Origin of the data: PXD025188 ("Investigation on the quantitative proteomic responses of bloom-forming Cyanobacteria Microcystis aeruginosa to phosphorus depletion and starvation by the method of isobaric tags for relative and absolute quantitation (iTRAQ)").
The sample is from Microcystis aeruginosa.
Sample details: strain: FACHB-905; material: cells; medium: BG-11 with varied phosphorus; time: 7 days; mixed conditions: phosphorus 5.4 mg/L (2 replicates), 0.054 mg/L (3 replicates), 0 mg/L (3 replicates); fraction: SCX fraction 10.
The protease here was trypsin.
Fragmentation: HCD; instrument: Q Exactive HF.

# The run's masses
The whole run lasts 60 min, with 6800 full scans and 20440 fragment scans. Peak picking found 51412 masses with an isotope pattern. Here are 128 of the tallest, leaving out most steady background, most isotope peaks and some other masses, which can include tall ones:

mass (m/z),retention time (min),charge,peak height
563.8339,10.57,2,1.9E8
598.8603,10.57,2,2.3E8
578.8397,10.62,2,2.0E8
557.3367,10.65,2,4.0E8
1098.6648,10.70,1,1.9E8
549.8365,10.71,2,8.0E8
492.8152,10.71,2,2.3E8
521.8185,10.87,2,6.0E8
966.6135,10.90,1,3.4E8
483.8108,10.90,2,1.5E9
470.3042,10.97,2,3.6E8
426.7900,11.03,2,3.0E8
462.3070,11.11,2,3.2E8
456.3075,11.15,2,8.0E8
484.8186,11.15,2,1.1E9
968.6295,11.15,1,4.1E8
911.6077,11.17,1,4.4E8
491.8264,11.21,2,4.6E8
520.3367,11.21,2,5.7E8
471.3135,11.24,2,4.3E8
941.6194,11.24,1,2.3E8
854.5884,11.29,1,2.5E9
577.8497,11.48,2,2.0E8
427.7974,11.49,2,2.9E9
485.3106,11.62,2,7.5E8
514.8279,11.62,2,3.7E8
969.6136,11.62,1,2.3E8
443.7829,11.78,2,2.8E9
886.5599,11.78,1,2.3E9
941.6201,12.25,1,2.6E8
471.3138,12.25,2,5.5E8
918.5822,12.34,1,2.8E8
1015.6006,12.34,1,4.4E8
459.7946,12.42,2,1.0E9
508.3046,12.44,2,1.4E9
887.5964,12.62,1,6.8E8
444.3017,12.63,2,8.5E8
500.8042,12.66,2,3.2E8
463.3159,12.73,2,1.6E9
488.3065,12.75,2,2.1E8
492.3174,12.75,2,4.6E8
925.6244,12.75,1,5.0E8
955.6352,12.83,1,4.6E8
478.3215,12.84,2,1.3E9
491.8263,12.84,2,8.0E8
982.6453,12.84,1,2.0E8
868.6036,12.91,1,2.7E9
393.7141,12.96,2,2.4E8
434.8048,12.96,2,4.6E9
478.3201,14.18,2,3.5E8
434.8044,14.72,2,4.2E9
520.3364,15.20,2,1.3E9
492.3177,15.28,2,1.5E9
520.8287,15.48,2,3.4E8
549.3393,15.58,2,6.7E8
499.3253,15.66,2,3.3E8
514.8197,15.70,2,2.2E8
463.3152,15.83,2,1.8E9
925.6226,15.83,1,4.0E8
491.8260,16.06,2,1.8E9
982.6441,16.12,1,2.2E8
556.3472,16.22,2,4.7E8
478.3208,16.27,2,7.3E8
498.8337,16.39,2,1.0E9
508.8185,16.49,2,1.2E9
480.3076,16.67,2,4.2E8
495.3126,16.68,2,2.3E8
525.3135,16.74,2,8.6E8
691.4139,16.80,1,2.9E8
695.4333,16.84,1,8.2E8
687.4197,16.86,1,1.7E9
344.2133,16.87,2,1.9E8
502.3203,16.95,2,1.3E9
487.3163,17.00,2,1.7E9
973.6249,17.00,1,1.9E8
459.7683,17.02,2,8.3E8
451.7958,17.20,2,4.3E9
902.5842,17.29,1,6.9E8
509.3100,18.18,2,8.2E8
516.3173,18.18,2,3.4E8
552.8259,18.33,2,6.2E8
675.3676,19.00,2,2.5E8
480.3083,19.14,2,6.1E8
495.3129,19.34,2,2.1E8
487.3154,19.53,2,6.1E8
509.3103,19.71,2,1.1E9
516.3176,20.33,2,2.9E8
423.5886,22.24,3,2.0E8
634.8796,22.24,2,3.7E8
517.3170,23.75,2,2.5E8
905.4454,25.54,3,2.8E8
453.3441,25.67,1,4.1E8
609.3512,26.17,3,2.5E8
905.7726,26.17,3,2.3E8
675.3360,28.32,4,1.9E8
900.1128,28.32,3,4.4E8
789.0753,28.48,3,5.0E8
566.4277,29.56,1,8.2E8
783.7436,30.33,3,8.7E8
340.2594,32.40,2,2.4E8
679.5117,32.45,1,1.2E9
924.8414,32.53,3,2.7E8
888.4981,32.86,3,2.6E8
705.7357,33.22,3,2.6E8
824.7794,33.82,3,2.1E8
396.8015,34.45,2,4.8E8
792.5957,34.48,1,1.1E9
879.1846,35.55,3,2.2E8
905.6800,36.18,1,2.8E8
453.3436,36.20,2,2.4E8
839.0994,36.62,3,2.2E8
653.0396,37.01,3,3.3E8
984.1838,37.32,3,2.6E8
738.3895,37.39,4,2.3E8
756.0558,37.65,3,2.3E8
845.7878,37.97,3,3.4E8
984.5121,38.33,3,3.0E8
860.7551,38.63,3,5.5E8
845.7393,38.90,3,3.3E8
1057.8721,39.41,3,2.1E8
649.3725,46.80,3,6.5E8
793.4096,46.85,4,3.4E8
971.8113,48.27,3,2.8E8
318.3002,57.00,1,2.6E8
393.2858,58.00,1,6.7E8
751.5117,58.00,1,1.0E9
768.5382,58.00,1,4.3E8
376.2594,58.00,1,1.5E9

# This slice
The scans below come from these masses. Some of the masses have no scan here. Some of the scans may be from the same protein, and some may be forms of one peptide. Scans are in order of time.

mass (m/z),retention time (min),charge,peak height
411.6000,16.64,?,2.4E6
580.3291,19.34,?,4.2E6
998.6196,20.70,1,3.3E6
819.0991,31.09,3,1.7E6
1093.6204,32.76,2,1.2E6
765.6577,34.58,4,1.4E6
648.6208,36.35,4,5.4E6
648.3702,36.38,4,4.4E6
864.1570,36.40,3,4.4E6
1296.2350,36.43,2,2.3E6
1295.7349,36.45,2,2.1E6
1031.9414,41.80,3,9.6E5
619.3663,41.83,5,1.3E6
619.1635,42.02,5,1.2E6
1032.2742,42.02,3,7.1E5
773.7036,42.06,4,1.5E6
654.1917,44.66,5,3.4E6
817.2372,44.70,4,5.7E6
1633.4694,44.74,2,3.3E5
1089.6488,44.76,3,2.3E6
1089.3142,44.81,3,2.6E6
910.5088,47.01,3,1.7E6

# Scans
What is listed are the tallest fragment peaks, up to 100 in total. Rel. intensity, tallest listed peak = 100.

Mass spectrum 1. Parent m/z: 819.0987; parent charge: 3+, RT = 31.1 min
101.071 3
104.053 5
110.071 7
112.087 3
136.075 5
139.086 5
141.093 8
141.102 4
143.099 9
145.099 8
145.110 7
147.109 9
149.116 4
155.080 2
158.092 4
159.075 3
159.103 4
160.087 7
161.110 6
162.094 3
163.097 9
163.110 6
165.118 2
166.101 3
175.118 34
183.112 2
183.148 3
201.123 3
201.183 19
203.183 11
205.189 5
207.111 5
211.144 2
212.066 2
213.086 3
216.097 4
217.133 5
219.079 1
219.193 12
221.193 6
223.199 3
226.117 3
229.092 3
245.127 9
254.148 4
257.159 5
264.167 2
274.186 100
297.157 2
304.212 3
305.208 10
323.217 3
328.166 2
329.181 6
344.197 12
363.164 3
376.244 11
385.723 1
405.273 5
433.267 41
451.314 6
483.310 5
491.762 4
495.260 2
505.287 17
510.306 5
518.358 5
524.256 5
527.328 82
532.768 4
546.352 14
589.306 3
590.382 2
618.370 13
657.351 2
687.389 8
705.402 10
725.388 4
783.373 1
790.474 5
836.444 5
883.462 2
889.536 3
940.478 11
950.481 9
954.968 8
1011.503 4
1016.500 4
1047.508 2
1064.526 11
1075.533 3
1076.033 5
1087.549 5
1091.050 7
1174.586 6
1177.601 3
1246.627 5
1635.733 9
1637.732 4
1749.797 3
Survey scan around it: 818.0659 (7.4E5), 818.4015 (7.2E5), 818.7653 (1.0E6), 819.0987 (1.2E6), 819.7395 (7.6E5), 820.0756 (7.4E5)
Match: [iTRAQ8plex]-QLPFVVSSSESESVREDVR isolated at M+1
Match confidence: leaning, 75%
Source protein: Aspartate--tRNA(Asp/Asn) ligase (aspS, B0JNW9), if the peptide is right
Marked peaks: 101.071: imm(Q) | 112.087: imm(R-NH3) | 158.092: y1-NH3 | 175.118: y1 | 257.159: y2-NH3 | 274.186: y2 | 344.197: int(PFV) | 405.273: a1 | 433.267: b1 | 495.260: y8^2 | 518.358: a2 | 546.352: b2 | 783.373: y14^2 | 790.474: b4 | 889.536: b5 | 954.968: y17^2 | 1011.503: y18^2 | 1091.050: b17^2

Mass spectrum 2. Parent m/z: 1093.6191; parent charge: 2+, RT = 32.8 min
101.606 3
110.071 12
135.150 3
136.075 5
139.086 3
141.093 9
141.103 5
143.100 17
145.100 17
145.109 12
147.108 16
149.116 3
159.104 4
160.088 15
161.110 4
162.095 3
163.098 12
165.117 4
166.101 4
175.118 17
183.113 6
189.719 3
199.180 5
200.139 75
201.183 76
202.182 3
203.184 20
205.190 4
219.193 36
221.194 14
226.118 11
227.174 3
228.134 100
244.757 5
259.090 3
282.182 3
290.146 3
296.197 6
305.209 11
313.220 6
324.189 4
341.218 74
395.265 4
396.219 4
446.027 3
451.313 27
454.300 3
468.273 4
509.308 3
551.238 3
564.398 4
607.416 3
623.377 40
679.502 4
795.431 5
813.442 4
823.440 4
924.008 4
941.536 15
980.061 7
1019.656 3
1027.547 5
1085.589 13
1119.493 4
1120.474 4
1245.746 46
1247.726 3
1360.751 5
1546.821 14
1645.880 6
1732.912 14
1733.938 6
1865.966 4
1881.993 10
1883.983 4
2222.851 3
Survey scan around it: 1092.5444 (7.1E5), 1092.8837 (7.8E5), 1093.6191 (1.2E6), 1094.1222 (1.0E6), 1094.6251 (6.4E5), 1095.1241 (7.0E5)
Match: NILISVGEDPEREGLLK[iTRAQ8plex]
Match confidence: confident, 99%
Source protein: GTP cyclohydrolase 1 (folE, B0JNJ5)
Marked peaks: 199.180: int(IL-CO) | 200.139: a2 | 227.174: int(IL) | 228.134: b2 | 305.209: whole tag | 313.220: a3 | 324.189: b3-NH3 | 341.218: b3 | 451.313: y1 | 454.300: b4 | 564.398: y2 | 623.377: y8^2 | 823.440: y12^2 | 980.061: y15^2 | 1019.656: y6 | 1245.746: y8 | 1360.751: y9 | 1546.821: y11 | 1645.880: y12 | 1732.912: y13

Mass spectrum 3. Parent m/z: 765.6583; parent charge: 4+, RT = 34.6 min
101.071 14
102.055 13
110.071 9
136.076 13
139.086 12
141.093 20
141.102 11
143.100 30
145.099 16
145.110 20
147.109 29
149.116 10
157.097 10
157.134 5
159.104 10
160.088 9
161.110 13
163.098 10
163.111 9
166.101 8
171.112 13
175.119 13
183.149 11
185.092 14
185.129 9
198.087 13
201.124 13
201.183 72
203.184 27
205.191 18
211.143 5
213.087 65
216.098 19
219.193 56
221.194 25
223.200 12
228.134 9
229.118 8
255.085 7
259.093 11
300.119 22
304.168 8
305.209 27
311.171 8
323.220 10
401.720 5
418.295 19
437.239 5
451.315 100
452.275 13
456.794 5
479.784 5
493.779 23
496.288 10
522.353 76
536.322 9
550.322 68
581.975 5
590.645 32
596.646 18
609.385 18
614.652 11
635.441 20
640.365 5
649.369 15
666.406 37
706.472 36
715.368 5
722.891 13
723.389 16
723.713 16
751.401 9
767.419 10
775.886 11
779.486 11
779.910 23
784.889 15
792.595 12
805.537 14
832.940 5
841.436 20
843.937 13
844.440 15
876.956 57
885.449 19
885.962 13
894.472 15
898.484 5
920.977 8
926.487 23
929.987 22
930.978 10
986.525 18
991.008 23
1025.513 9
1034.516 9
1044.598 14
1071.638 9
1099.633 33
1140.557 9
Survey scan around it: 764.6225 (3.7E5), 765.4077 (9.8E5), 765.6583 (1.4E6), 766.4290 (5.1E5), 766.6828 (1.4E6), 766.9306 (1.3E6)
Match: [iTRAQ8plex]-FSLDSENDRLSLAVESPDLGSAK[iTRAQ8plex] isolated at M+1
Match confidence: confident, 99%
Source protein: Beta sliding clamp (dnaN, B0JPW5)
Marked peaks: 102.055: imm(E) | 198.087: int(GSA-H2O) | 216.098: int(GSA) | 300.119: int(SPD) | 305.209: whole tag | 451.315: y1 | 452.275: b1 | 496.288: y7^2 | 522.353: y2 | 609.385: y3 | 666.406: y4 | 767.419: b4 | 775.886: b11-H2O^2 | 779.486: y5 | 784.889: b11^2 | 841.436: b12^2 | 876.956: b13^2 | 926.487: b14^2 | 991.008: b15^2 | 1025.513: b16-H2O^2 | 1034.516: b16^2 | 1140.557: b18^2

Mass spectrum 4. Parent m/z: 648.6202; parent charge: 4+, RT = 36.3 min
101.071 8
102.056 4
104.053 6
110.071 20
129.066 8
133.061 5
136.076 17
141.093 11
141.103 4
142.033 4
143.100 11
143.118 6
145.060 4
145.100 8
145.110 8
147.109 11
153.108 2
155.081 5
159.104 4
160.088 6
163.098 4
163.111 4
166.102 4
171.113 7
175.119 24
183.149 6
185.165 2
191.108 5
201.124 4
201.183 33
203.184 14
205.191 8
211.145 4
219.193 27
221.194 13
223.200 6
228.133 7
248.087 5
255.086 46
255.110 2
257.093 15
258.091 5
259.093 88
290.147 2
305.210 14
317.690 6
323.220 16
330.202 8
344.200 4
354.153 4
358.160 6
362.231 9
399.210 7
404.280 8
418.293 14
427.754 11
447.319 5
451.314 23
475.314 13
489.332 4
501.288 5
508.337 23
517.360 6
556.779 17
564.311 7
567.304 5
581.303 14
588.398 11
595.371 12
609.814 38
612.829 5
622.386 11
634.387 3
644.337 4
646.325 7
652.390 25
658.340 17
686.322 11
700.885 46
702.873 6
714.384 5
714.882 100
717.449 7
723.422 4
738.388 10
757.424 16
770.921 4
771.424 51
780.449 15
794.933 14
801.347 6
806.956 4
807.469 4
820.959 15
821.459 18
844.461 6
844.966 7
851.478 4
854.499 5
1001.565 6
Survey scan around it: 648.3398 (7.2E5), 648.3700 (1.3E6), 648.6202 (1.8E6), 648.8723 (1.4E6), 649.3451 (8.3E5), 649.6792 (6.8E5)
Match: [iTRAQ8plex]-LAVEHFC[Carbamidomethyl]GPLLVVAGAGSGK[iTRAQ8plex] isolated at M+1
Match confidence: confident, 99%
Source protein: ATP-dependent DNA helicase (pcrA, B0JUH2)
Marked peaks: 102.056: imm(E) | 110.071: imm(H) | 228.133: int(VAG) | 305.210: whole tag | 317.690: y4-H2O^2 | 418.293: b1 | 427.754: b5^2 | 451.314: y1 | 489.332: b2 | 501.288: b6^2 | 508.337: y2 | 581.303: b7^2 | 588.398: b3 | 595.371: y3 | 609.814: b8^2 | 634.387: y4-H2O | 652.390: y4 | 658.340: b9^2 | 714.882: b10^2 | 717.449: b4 | 723.422: y5 | 771.424: b11^2 | 780.449: y6 | 820.959: b12^2 | 821.459: b12^2 M+1 | 851.478: y7 | 854.499: b5 | 1001.565: b6

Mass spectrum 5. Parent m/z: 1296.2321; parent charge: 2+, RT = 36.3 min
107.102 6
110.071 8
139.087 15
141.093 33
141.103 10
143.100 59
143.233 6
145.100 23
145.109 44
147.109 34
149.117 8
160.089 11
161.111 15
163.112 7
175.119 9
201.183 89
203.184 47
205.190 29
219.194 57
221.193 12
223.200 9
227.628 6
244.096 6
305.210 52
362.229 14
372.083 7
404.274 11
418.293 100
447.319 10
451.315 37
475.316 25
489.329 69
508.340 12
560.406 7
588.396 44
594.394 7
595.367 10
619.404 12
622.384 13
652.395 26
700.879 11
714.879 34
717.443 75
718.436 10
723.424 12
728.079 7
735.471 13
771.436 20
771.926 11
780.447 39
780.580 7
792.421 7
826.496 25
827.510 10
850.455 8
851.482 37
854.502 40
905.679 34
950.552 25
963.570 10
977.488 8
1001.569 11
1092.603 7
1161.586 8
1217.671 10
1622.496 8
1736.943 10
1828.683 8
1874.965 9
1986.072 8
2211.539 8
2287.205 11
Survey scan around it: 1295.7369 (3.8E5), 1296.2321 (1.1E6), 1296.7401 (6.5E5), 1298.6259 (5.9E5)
Match: [iTRAQ8plex]-LAVEHFC[Carbamidomethyl]GPLLVVAGAGSGK[iTRAQ8plex] isolated at M+1
Match confidence: confident, 99%
Source protein: ATP-dependent DNA helicase (pcrA, B0JUH2)
Marked peaks: 110.071: imm(H) | 305.210: whole tag | 418.293: b1 | 451.315: y1 | 489.329: b2 | 508.340: y2 | 560.406: a3 | 588.396: b3 | 595.367: y3 | 652.395: y4 | 714.879: b10^2 | 717.443: b4 | 723.424: y5 | 771.436: b11^2 | 780.447: y6 | 851.482: y7 | 854.502: b5 | 950.552: y8 | 1001.569: b6 | 1161.586: b7 | 1736.943: y15 | 1986.072: y17-NH3

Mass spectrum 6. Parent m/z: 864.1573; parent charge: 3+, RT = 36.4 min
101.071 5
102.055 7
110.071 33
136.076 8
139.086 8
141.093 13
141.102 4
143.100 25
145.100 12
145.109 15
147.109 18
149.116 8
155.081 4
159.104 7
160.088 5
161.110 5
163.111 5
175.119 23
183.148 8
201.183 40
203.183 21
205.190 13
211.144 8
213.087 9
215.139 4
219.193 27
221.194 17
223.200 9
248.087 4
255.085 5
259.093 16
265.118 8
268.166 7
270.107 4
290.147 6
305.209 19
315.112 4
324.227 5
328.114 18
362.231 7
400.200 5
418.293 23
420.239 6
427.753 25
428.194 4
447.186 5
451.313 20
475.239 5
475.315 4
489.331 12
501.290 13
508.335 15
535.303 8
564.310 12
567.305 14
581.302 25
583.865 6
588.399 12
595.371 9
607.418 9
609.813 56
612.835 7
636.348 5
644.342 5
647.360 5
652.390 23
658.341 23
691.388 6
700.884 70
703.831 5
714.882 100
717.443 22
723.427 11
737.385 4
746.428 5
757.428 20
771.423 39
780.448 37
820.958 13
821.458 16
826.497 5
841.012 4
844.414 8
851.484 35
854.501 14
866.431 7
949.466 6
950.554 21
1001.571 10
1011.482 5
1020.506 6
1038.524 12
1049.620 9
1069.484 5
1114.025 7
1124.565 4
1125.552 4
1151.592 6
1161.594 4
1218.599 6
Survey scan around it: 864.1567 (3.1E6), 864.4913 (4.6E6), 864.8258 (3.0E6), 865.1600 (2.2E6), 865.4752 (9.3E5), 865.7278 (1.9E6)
Match: [iTRAQ8plex]-LAVEHFC[Carbamidomethyl]GPLLVVAGAGSGK[iTRAQ8plex]
Match confidence: confident, 99%
Source protein: ATP-dependent DNA helicase (pcrA, B0JUH2)
Marked peaks: 102.055: imm(E) | 110.071: imm(H) | 155.081: int(GP) | 183.148: int(PL-CO) | 211.144: int(PL) | 268.166: int(GPL) | 305.209: whole tag | 315.112: int(C[Carbamidomethyl]GP) | 324.227: int(PLL) | 418.293: b1 | 427.753: b5^2 | 428.194: int(C[Carbamidomethyl]GPL) | 451.313: y1 | 489.331: b2 | 501.290: b6^2 | 508.335: y2 | 581.302: b7^2 | 588.399: b3 | 595.371: y3 | 609.813: b8^2 | 652.390: y4 | 658.341: b9^2 | 714.882: b10^2 | 717.443: b4 | 723.427: y5 | 771.423: b11^2 | 780.448: y6 | 820.958: b12^2 | 821.458: b12^2 M+1 | 851.484: y7 | 854.501: b5 | 950.554: y8 | 1001.571: b6 | 1049.620: y9 | 1161.594: b7

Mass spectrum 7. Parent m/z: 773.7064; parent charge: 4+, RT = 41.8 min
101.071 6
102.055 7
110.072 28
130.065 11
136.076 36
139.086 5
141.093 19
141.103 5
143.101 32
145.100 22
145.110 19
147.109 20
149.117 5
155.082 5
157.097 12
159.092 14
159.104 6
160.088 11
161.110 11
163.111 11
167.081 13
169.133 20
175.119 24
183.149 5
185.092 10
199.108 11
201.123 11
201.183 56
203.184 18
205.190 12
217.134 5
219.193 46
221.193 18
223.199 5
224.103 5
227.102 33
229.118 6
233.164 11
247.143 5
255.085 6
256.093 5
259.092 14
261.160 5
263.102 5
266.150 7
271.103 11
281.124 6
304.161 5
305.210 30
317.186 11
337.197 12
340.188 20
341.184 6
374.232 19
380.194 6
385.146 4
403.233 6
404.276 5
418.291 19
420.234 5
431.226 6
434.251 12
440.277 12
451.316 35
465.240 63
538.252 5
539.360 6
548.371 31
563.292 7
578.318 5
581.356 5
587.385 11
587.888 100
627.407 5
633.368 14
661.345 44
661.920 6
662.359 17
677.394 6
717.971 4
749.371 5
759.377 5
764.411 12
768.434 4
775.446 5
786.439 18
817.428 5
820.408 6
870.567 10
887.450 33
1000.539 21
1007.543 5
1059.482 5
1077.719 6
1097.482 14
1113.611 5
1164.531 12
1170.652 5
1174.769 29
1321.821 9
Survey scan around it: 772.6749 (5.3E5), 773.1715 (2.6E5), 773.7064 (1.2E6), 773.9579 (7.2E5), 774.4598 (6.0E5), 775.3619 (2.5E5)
Match: [iTRAQ8plex]-C[Carbamidomethyl]PVPELLGGPSVFIFPPK[iTRAQ8plex]PK[iTRAQ8plex]
Match confidence: confident, 99%
Marked peaks: 102.055: imm(E) | 305.210: whole tag | 431.226: int(PSVF) | 451.316: y1 | 465.240: b1 | 539.360: y4^2 | 548.371: y2 | 587.888: y5^2 | 627.407: int(PPK[iTRAQ8plex]) | 633.368: a3 | 717.971: y7^2 | 887.450: b5 | 1000.539: b6 | 1077.719: y4 | 1113.611: b7 | 1170.652: b8 | 1174.769: y5 | 1321.821: y6

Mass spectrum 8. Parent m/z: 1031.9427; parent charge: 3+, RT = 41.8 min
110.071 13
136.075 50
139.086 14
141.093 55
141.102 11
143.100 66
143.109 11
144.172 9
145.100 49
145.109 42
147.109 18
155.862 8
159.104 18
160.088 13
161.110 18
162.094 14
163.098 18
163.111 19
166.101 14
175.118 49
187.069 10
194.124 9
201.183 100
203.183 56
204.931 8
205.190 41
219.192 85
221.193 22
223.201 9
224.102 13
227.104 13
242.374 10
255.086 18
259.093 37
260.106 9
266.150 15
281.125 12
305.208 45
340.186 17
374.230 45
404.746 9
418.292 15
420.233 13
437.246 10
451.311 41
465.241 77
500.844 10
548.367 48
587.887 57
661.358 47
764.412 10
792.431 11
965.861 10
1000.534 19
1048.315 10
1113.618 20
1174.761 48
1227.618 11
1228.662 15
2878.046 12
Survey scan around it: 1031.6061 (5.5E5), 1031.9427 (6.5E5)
Match: [iTRAQ8plex]-C[Carbamidomethyl]PVPELLGGPSVFIFPPK[iTRAQ8plex]PK[iTRAQ8plex] isolated at M+2
Match confidence: fairly confident, 90%
Marked peaks: 305.208: whole tag | 340.186: int(PEL) | 437.246: a1 | 451.311: y1 | 465.241: b1 | 548.367: y2 | 587.887: y5^2 | 661.358: b3 | 1000.534: b6 | 1113.618: b7 | 1174.761: y5

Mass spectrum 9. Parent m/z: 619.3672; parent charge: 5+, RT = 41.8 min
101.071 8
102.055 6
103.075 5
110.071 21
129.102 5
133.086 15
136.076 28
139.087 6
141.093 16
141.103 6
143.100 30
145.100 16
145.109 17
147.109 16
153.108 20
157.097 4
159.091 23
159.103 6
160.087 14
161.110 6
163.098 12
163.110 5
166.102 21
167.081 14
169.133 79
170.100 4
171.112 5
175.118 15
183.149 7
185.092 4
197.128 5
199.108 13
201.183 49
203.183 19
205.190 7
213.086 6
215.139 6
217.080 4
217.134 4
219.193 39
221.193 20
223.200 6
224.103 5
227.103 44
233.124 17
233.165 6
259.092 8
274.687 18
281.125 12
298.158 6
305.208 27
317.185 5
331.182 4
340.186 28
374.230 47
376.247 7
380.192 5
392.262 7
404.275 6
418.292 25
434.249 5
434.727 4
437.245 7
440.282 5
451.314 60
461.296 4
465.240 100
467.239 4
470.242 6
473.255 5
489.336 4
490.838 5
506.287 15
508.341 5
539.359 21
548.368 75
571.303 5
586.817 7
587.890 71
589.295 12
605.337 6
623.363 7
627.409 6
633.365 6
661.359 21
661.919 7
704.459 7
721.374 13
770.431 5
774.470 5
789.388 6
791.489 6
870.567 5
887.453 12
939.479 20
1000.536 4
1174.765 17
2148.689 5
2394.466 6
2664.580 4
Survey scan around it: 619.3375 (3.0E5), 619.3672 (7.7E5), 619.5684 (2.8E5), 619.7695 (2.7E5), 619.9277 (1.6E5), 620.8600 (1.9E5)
Match: [iTRAQ8plex]-C[Carbamidomethyl]PVPELLGGPSVFIFPPK[iTRAQ8plex]PK[iTRAQ8plex] isolated at M+1
Match confidence: confident, 99%
Marked peaks: 102.055: imm(E) | 274.687: y2^2 | 305.208: whole tag | 340.186: int(PEL) | 392.262: y5^3 | 437.245: a1 | 451.314: y1 | 465.240: b1 | 490.838: y3^2 | 539.359: y4^2 | 548.368: y2 | 587.890: y5^2 | 627.409: int(PPK[iTRAQ8plex]) | 633.365: a3 | 661.359: b3 | 774.470: int(FPPK[iTRAQ8plex]) | 791.489: y8^2 | 887.453: b5 | 1000.536: b6 | 1174.765: y5

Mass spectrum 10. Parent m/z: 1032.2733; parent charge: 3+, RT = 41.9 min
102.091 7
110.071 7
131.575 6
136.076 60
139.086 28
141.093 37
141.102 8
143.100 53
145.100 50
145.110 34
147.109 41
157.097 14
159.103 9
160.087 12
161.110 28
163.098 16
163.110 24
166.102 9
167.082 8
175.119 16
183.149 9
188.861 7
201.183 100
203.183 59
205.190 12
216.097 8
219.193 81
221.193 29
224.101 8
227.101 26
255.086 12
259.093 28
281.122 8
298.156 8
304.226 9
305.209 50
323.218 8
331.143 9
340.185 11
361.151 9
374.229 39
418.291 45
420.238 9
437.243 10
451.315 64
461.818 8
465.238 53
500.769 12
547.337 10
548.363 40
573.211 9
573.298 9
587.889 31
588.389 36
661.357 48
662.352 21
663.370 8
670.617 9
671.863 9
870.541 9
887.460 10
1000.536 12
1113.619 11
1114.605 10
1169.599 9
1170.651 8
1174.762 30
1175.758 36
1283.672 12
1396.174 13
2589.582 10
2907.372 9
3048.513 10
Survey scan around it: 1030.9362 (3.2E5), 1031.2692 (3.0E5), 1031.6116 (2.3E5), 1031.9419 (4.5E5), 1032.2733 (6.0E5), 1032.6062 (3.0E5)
Match: [iTRAQ8plex]-C[Carbamidomethyl]PVPELLGGPSVFIFPPK[iTRAQ8plex]PK[iTRAQ8plex] isolated at M+3
Match confidence: fairly confident, 90%
Marked peaks: 305.209: whole tag | 437.243: a1 | 451.315: y1 | 465.238: b1 | 548.363: y2 | 587.889: y5^2 | 588.389: y5^2 M+1 | 661.357: b3 | 887.460: b5 | 1000.536: b6 | 1113.619: b7 | 1170.651: b8 | 1174.762: y5 | 1175.758: y5 M+1

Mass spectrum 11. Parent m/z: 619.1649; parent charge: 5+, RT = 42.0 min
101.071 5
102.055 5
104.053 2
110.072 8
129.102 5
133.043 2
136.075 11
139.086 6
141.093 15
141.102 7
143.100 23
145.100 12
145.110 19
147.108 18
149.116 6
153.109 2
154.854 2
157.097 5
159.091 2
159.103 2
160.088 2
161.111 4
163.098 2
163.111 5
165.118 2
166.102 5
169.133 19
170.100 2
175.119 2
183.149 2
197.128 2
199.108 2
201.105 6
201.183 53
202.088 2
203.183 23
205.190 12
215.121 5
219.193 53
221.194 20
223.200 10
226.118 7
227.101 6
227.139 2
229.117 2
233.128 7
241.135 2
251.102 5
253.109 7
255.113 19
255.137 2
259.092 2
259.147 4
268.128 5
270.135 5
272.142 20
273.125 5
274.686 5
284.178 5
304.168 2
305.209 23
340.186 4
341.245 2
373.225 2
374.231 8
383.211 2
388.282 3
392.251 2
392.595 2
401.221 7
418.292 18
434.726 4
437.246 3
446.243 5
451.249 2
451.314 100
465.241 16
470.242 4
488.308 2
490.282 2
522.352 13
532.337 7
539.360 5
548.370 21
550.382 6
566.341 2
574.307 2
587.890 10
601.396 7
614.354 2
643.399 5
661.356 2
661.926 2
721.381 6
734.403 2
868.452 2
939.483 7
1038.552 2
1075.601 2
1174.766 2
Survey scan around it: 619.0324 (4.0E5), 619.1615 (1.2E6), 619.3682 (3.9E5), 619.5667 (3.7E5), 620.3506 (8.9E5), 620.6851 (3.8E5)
Same neutral mass as scan 7, at another charge and at about the same time. Shared peaks include that scan's b1, y1, y2, y4^2, y5 and y5^2.
Match: [iTRAQ8plex]-C[Carbamidomethyl]PVPELLGGPSVFIFPPK[iTRAQ8plex]PK[iTRAQ8plex]
Match confidence: fairly confident, 90%
Marked peaks: 102.055: imm(E) | 133.043: imm(C(cam)) | 274.686: y2^2 | 305.209: whole tag | 340.186: int(PEL) | 437.246: a1 | 451.314: y1 | 465.241: b1 | 539.360: y4^2 | 548.370: y2 | 587.890: y5^2 | 661.356: b3 | 1174.766: y5

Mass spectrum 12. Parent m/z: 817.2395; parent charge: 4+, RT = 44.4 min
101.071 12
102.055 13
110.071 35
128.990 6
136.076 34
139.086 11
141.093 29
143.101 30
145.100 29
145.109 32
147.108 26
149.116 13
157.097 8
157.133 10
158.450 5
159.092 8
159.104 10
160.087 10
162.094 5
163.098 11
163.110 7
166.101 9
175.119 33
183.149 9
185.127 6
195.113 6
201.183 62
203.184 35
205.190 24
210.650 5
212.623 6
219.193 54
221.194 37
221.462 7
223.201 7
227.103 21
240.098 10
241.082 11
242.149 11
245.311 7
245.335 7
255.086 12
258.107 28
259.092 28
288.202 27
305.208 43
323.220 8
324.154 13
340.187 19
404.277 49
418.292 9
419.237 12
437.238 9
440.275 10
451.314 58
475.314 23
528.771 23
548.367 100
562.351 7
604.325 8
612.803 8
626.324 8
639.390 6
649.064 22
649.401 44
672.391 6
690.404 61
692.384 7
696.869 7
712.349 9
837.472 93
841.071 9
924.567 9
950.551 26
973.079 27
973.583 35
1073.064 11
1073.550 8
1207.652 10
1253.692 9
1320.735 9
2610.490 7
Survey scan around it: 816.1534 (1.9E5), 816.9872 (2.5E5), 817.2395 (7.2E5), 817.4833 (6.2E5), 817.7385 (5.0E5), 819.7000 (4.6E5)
Match: [iTRAQ8plex]-VASQFLQELPPELLTSNLK[iTRAQ8plex]PK[iTRAQ8plex] isolated at M+1
Match confidence: confident, 98%
Source protein: ATP-dependent DNA helicase (pcrA, B0JUH2)
Marked peaks: 101.071: imm(Q) | 102.055: imm(E) | 305.208: whole tag | 324.154: int(PPE) | 340.187: int(ELP) | 404.277: b1 | 437.238: int(ELPP) | 451.314: y1 | 475.314: b2 | 548.367: y2 | 562.351: b3 | 649.064: y12^3 | 649.401: y12^3 M+1 | 672.391: b4-H2O | 690.404: b4 | 837.472: b5 | 924.567: y11^2 | 950.551: b6 | 1207.652: b8 | 1320.735: b9

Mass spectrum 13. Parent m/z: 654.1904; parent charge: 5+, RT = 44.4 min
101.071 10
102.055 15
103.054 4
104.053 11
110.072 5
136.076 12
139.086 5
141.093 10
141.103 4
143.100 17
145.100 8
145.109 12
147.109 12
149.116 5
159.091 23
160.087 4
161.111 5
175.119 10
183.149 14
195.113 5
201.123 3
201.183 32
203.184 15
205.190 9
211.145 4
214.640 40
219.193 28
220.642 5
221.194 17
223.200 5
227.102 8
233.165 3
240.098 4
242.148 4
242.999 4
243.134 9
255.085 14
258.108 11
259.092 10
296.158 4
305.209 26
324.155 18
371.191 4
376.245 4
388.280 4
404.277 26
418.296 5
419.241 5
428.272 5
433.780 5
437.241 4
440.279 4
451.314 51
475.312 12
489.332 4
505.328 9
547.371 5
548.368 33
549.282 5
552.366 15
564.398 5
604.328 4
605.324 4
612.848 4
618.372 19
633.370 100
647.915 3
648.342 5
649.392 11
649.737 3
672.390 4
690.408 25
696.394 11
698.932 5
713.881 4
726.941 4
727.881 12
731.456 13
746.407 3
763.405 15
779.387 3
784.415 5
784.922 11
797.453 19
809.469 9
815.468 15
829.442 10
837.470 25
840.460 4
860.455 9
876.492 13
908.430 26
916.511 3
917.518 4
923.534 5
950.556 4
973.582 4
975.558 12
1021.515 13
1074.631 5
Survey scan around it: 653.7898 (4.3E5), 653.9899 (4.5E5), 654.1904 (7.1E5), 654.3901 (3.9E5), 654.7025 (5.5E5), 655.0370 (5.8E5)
Match: [iTRAQ8plex]-VASQFLQELPPELLTSN[Deamidated]LK[iTRAQ8plex]PK[iTRAQ8plex] isolated at M+1
Match confidence: leaning, 70%
Not ruled out: [iTRAQ8plex]-VASQFLQELPPELLTSNLK[iTRAQ8plex]PK[iTRAQ8plex] isolated at M+2 [doubtful, 20%]
The extra dalton could be deamidation or an isotope peak.
Source protein: ATP-dependent DNA helicase (pcrA, B0JUH2)
Marked peaks, assuming the first: 101.071: imm(Q) | 102.055: imm(E) | 305.209: whole tag | 404.277: b1 | 451.314: y1 | 475.312: b2 | 547.371: y4^2 | 548.368: y2 | 649.392: y12^3 | 672.390: b4-H2O | 690.408: b4 | 698.932: y7^2 | 837.470: b5 | 950.556: b6 | 973.582: y12^2

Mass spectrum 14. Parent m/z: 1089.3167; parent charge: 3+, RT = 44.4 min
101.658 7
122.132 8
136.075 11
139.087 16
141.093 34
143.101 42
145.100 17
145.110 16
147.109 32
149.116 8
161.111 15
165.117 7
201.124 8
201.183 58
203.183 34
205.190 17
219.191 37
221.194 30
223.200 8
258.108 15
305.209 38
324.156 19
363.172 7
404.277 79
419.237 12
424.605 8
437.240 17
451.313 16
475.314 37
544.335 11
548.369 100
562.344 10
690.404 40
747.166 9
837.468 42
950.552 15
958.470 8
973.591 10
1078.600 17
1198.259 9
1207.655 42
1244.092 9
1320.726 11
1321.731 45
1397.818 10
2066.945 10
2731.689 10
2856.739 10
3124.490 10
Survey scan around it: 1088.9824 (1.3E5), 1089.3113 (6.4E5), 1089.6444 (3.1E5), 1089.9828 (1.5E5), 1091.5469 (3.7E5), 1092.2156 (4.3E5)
Match: [iTRAQ8plex]-VASQFLQELPPELLTSNLK[iTRAQ8plex]PK[iTRAQ8plex] isolated at M+1
Match confidence: leaning, 80%
Not ruled out: [iTRAQ8plex]-VASQFLQELPPELLTSN[Deamidated]LK[iTRAQ8plex]PK[iTRAQ8plex] [doubtful, 15%]
The extra dalton could be deamidation or an isotope peak.
Source protein: ATP-dependent DNA helicase (pcrA, B0JUH2)
Marked peaks, assuming the first: 305.209: whole tag | 404.277: b1 | 451.313: y1 | 475.314: b2 | 544.335: b3-H2O | 548.369: y2 | 562.344: b3 | 690.404: b4 | 837.468: b5 | 950.552: b6 | 1078.600: b7 | 1207.655: b8 | 1320.726: b9 | 1321.731: b9 M+1

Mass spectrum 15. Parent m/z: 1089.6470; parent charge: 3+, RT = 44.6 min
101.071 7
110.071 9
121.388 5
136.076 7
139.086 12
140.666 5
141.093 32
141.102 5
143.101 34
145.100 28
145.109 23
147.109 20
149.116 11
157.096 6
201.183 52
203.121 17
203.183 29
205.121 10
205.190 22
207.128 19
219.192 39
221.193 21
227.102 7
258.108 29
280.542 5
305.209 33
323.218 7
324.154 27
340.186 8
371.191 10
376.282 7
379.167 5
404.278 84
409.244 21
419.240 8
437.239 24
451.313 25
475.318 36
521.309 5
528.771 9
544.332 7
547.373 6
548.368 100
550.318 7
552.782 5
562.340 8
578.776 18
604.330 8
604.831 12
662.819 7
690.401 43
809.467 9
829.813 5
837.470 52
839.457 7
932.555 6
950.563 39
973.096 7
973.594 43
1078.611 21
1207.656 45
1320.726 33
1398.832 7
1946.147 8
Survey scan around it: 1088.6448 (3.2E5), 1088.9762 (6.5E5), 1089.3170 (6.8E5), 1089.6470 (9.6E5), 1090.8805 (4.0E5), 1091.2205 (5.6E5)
Match: [iTRAQ8plex]-VASQFLQELPPELLTSN[Deamidated]LK[iTRAQ8plex]PK[iTRAQ8plex] isolated at M+1
Match confidence: tentative, 55%
Not ruled out: [iTRAQ8plex]-VASQFLQELPPELLTSNLK[iTRAQ8plex]PK[iTRAQ8plex] isolated at M+2 [doubtful, 35%]
The extra dalton could be deamidation or an isotope peak.
Source protein: ATP-dependent DNA helicase (pcrA, B0JUH2)
Marked peaks, assuming the first: 101.071: imm(Q) | 227.102: int(PE) | 258.108: int(QE) | 305.209: whole tag | 324.154: int(PPE) | 340.186: int(ELP) | 371.191: int(LQE) | 376.282: a1 | 404.278: b1 | 451.313: y1 | 475.318: b2 | 544.332: b3-H2O | 547.373: y4^2 | 548.368: y2 | 550.318: int(PPELL) | 562.340: b3 | 690.401: b4 | 837.470: b5 | 932.555: b6-H2O | 950.563: b6 | 973.594: y12^2 | 1078.611: b7 | 1207.656: b8 | 1320.726: b9 | 1946.147: y12

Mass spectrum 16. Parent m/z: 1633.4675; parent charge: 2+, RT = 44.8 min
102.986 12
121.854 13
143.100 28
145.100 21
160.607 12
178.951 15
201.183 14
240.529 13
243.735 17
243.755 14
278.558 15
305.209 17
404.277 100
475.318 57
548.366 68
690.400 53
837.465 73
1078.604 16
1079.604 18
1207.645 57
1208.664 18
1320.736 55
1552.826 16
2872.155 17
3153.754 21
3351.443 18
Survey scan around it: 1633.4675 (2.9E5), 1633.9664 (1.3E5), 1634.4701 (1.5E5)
Match: [iTRAQ8plex]-VASQFLQELPPELLTSNLK[iTRAQ8plex]PK[iTRAQ8plex] isolated at M+1
Match confidence: fairly confident, 85%
Source protein: ATP-dependent DNA helicase (pcrA, B0JUH2)
Marked peaks: 305.209: whole tag | 404.277: b1 | 475.318: b2 | 548.366: y2 | 690.400: b4 | 837.465: b5 | 1078.604: b7 | 1079.604: b7 M+1 | 1207.645: b8 | 1320.736: b9

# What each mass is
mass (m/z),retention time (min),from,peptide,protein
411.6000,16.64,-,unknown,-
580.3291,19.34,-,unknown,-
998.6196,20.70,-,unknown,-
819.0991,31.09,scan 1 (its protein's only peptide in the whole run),[iTRAQ8plex]-QLPFVVSSSESESVREDVR isolated at M+1 (uncertain),"aspS, if the peptide is right (rests on one peptide)"
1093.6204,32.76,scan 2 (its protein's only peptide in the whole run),NILISVGEDPEREGLLK[iTRAQ8plex],folE (rests on one peptide)
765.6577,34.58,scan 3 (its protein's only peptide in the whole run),[iTRAQ8plex]-FSLDSENDRLSLAVESPDLGSAK[iTRAQ8plex] isolated at M+1,dnaN (rests on one peptide)
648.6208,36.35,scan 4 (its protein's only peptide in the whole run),[iTRAQ8plex]-LAVEHFC[Carbamidomethyl]GPLLVVAGAGSGK[iTRAQ8plex] isolated at M+1,pcrA (rests on one peptide)
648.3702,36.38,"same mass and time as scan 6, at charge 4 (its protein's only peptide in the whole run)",[iTRAQ8plex]-LAVEHFC[Carbamidomethyl]GPLLVVAGAGSGK[iTRAQ8plex],pcrA (rests on one peptide)
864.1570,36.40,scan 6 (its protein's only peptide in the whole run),[iTRAQ8plex]-LAVEHFC[Carbamidomethyl]GPLLVVAGAGSGK[iTRAQ8plex],pcrA (rests on one peptide)
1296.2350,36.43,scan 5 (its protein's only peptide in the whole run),[iTRAQ8plex]-LAVEHFC[Carbamidomethyl]GPLLVVAGAGSGK[iTRAQ8plex] isolated at M+1,pcrA (rests on one peptide)
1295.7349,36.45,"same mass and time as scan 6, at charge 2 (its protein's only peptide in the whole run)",[iTRAQ8plex]-LAVEHFC[Carbamidomethyl]GPLLVVAGAGSGK[iTRAQ8plex],pcrA (rests on one peptide)
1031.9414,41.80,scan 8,[iTRAQ8plex]-C[Carbamidomethyl]PVPELLGGPSVFIFPPK[iTRAQ8plex]PK[iTRAQ8plex] isolated at M+2,-
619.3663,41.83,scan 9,[iTRAQ8plex]-C[Carbamidomethyl]PVPELLGGPSVFIFPPK[iTRAQ8plex]PK[iTRAQ8plex] isolated at M+1,-
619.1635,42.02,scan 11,[iTRAQ8plex]-C[Carbamidomethyl]PVPELLGGPSVFIFPPK[iTRAQ8plex]PK[iTRAQ8plex],-
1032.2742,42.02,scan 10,[iTRAQ8plex]-C[Carbamidomethyl]PVPELLGGPSVFIFPPK[iTRAQ8plex]PK[iTRAQ8plex] isolated at M+3,-
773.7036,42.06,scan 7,[iTRAQ8plex]-C[Carbamidomethyl]PVPELLGGPSVFIFPPK[iTRAQ8plex]PK[iTRAQ8plex],-
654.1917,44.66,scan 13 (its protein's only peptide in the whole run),[iTRAQ8plex]-VASQFLQELPPELLTSN[Deamidated]LK[iTRAQ8plex]PK[iTRAQ8plex] isolated at M+1 (uncertain),pcrA (rests on one peptide)
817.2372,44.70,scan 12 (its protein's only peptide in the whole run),[iTRAQ8plex]-VASQFLQELPPELLTSNLK[iTRAQ8plex]PK[iTRAQ8plex] isolated at M+1,pcrA (rests on one peptide)
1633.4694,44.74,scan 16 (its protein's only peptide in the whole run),[iTRAQ8plex]-VASQFLQELPPELLTSNLK[iTRAQ8plex]PK[iTRAQ8plex] isolated at M+1,pcrA (rests on one peptide)
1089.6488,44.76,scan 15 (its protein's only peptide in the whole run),[iTRAQ8plex]-VASQFLQELPPELLTSN[Deamidated]LK[iTRAQ8plex]PK[iTRAQ8plex] isolated at M+1 (uncertain),pcrA (rests on one peptide)
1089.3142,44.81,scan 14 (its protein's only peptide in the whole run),[iTRAQ8plex]-VASQFLQELPPELLTSNLK[iTRAQ8plex]PK[iTRAQ8plex] isolated at M+1 (uncertain),pcrA (rests on one peptide)
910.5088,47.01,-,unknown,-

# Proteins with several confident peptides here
- Scans 4, 5, 6, 12, 13, 14, 15 and 16: 2 peptides of ATP-dependent DNA helicase (pcrA, B0JUH2). These scans cover residues 17-36 and 683-703 of its 773 residues.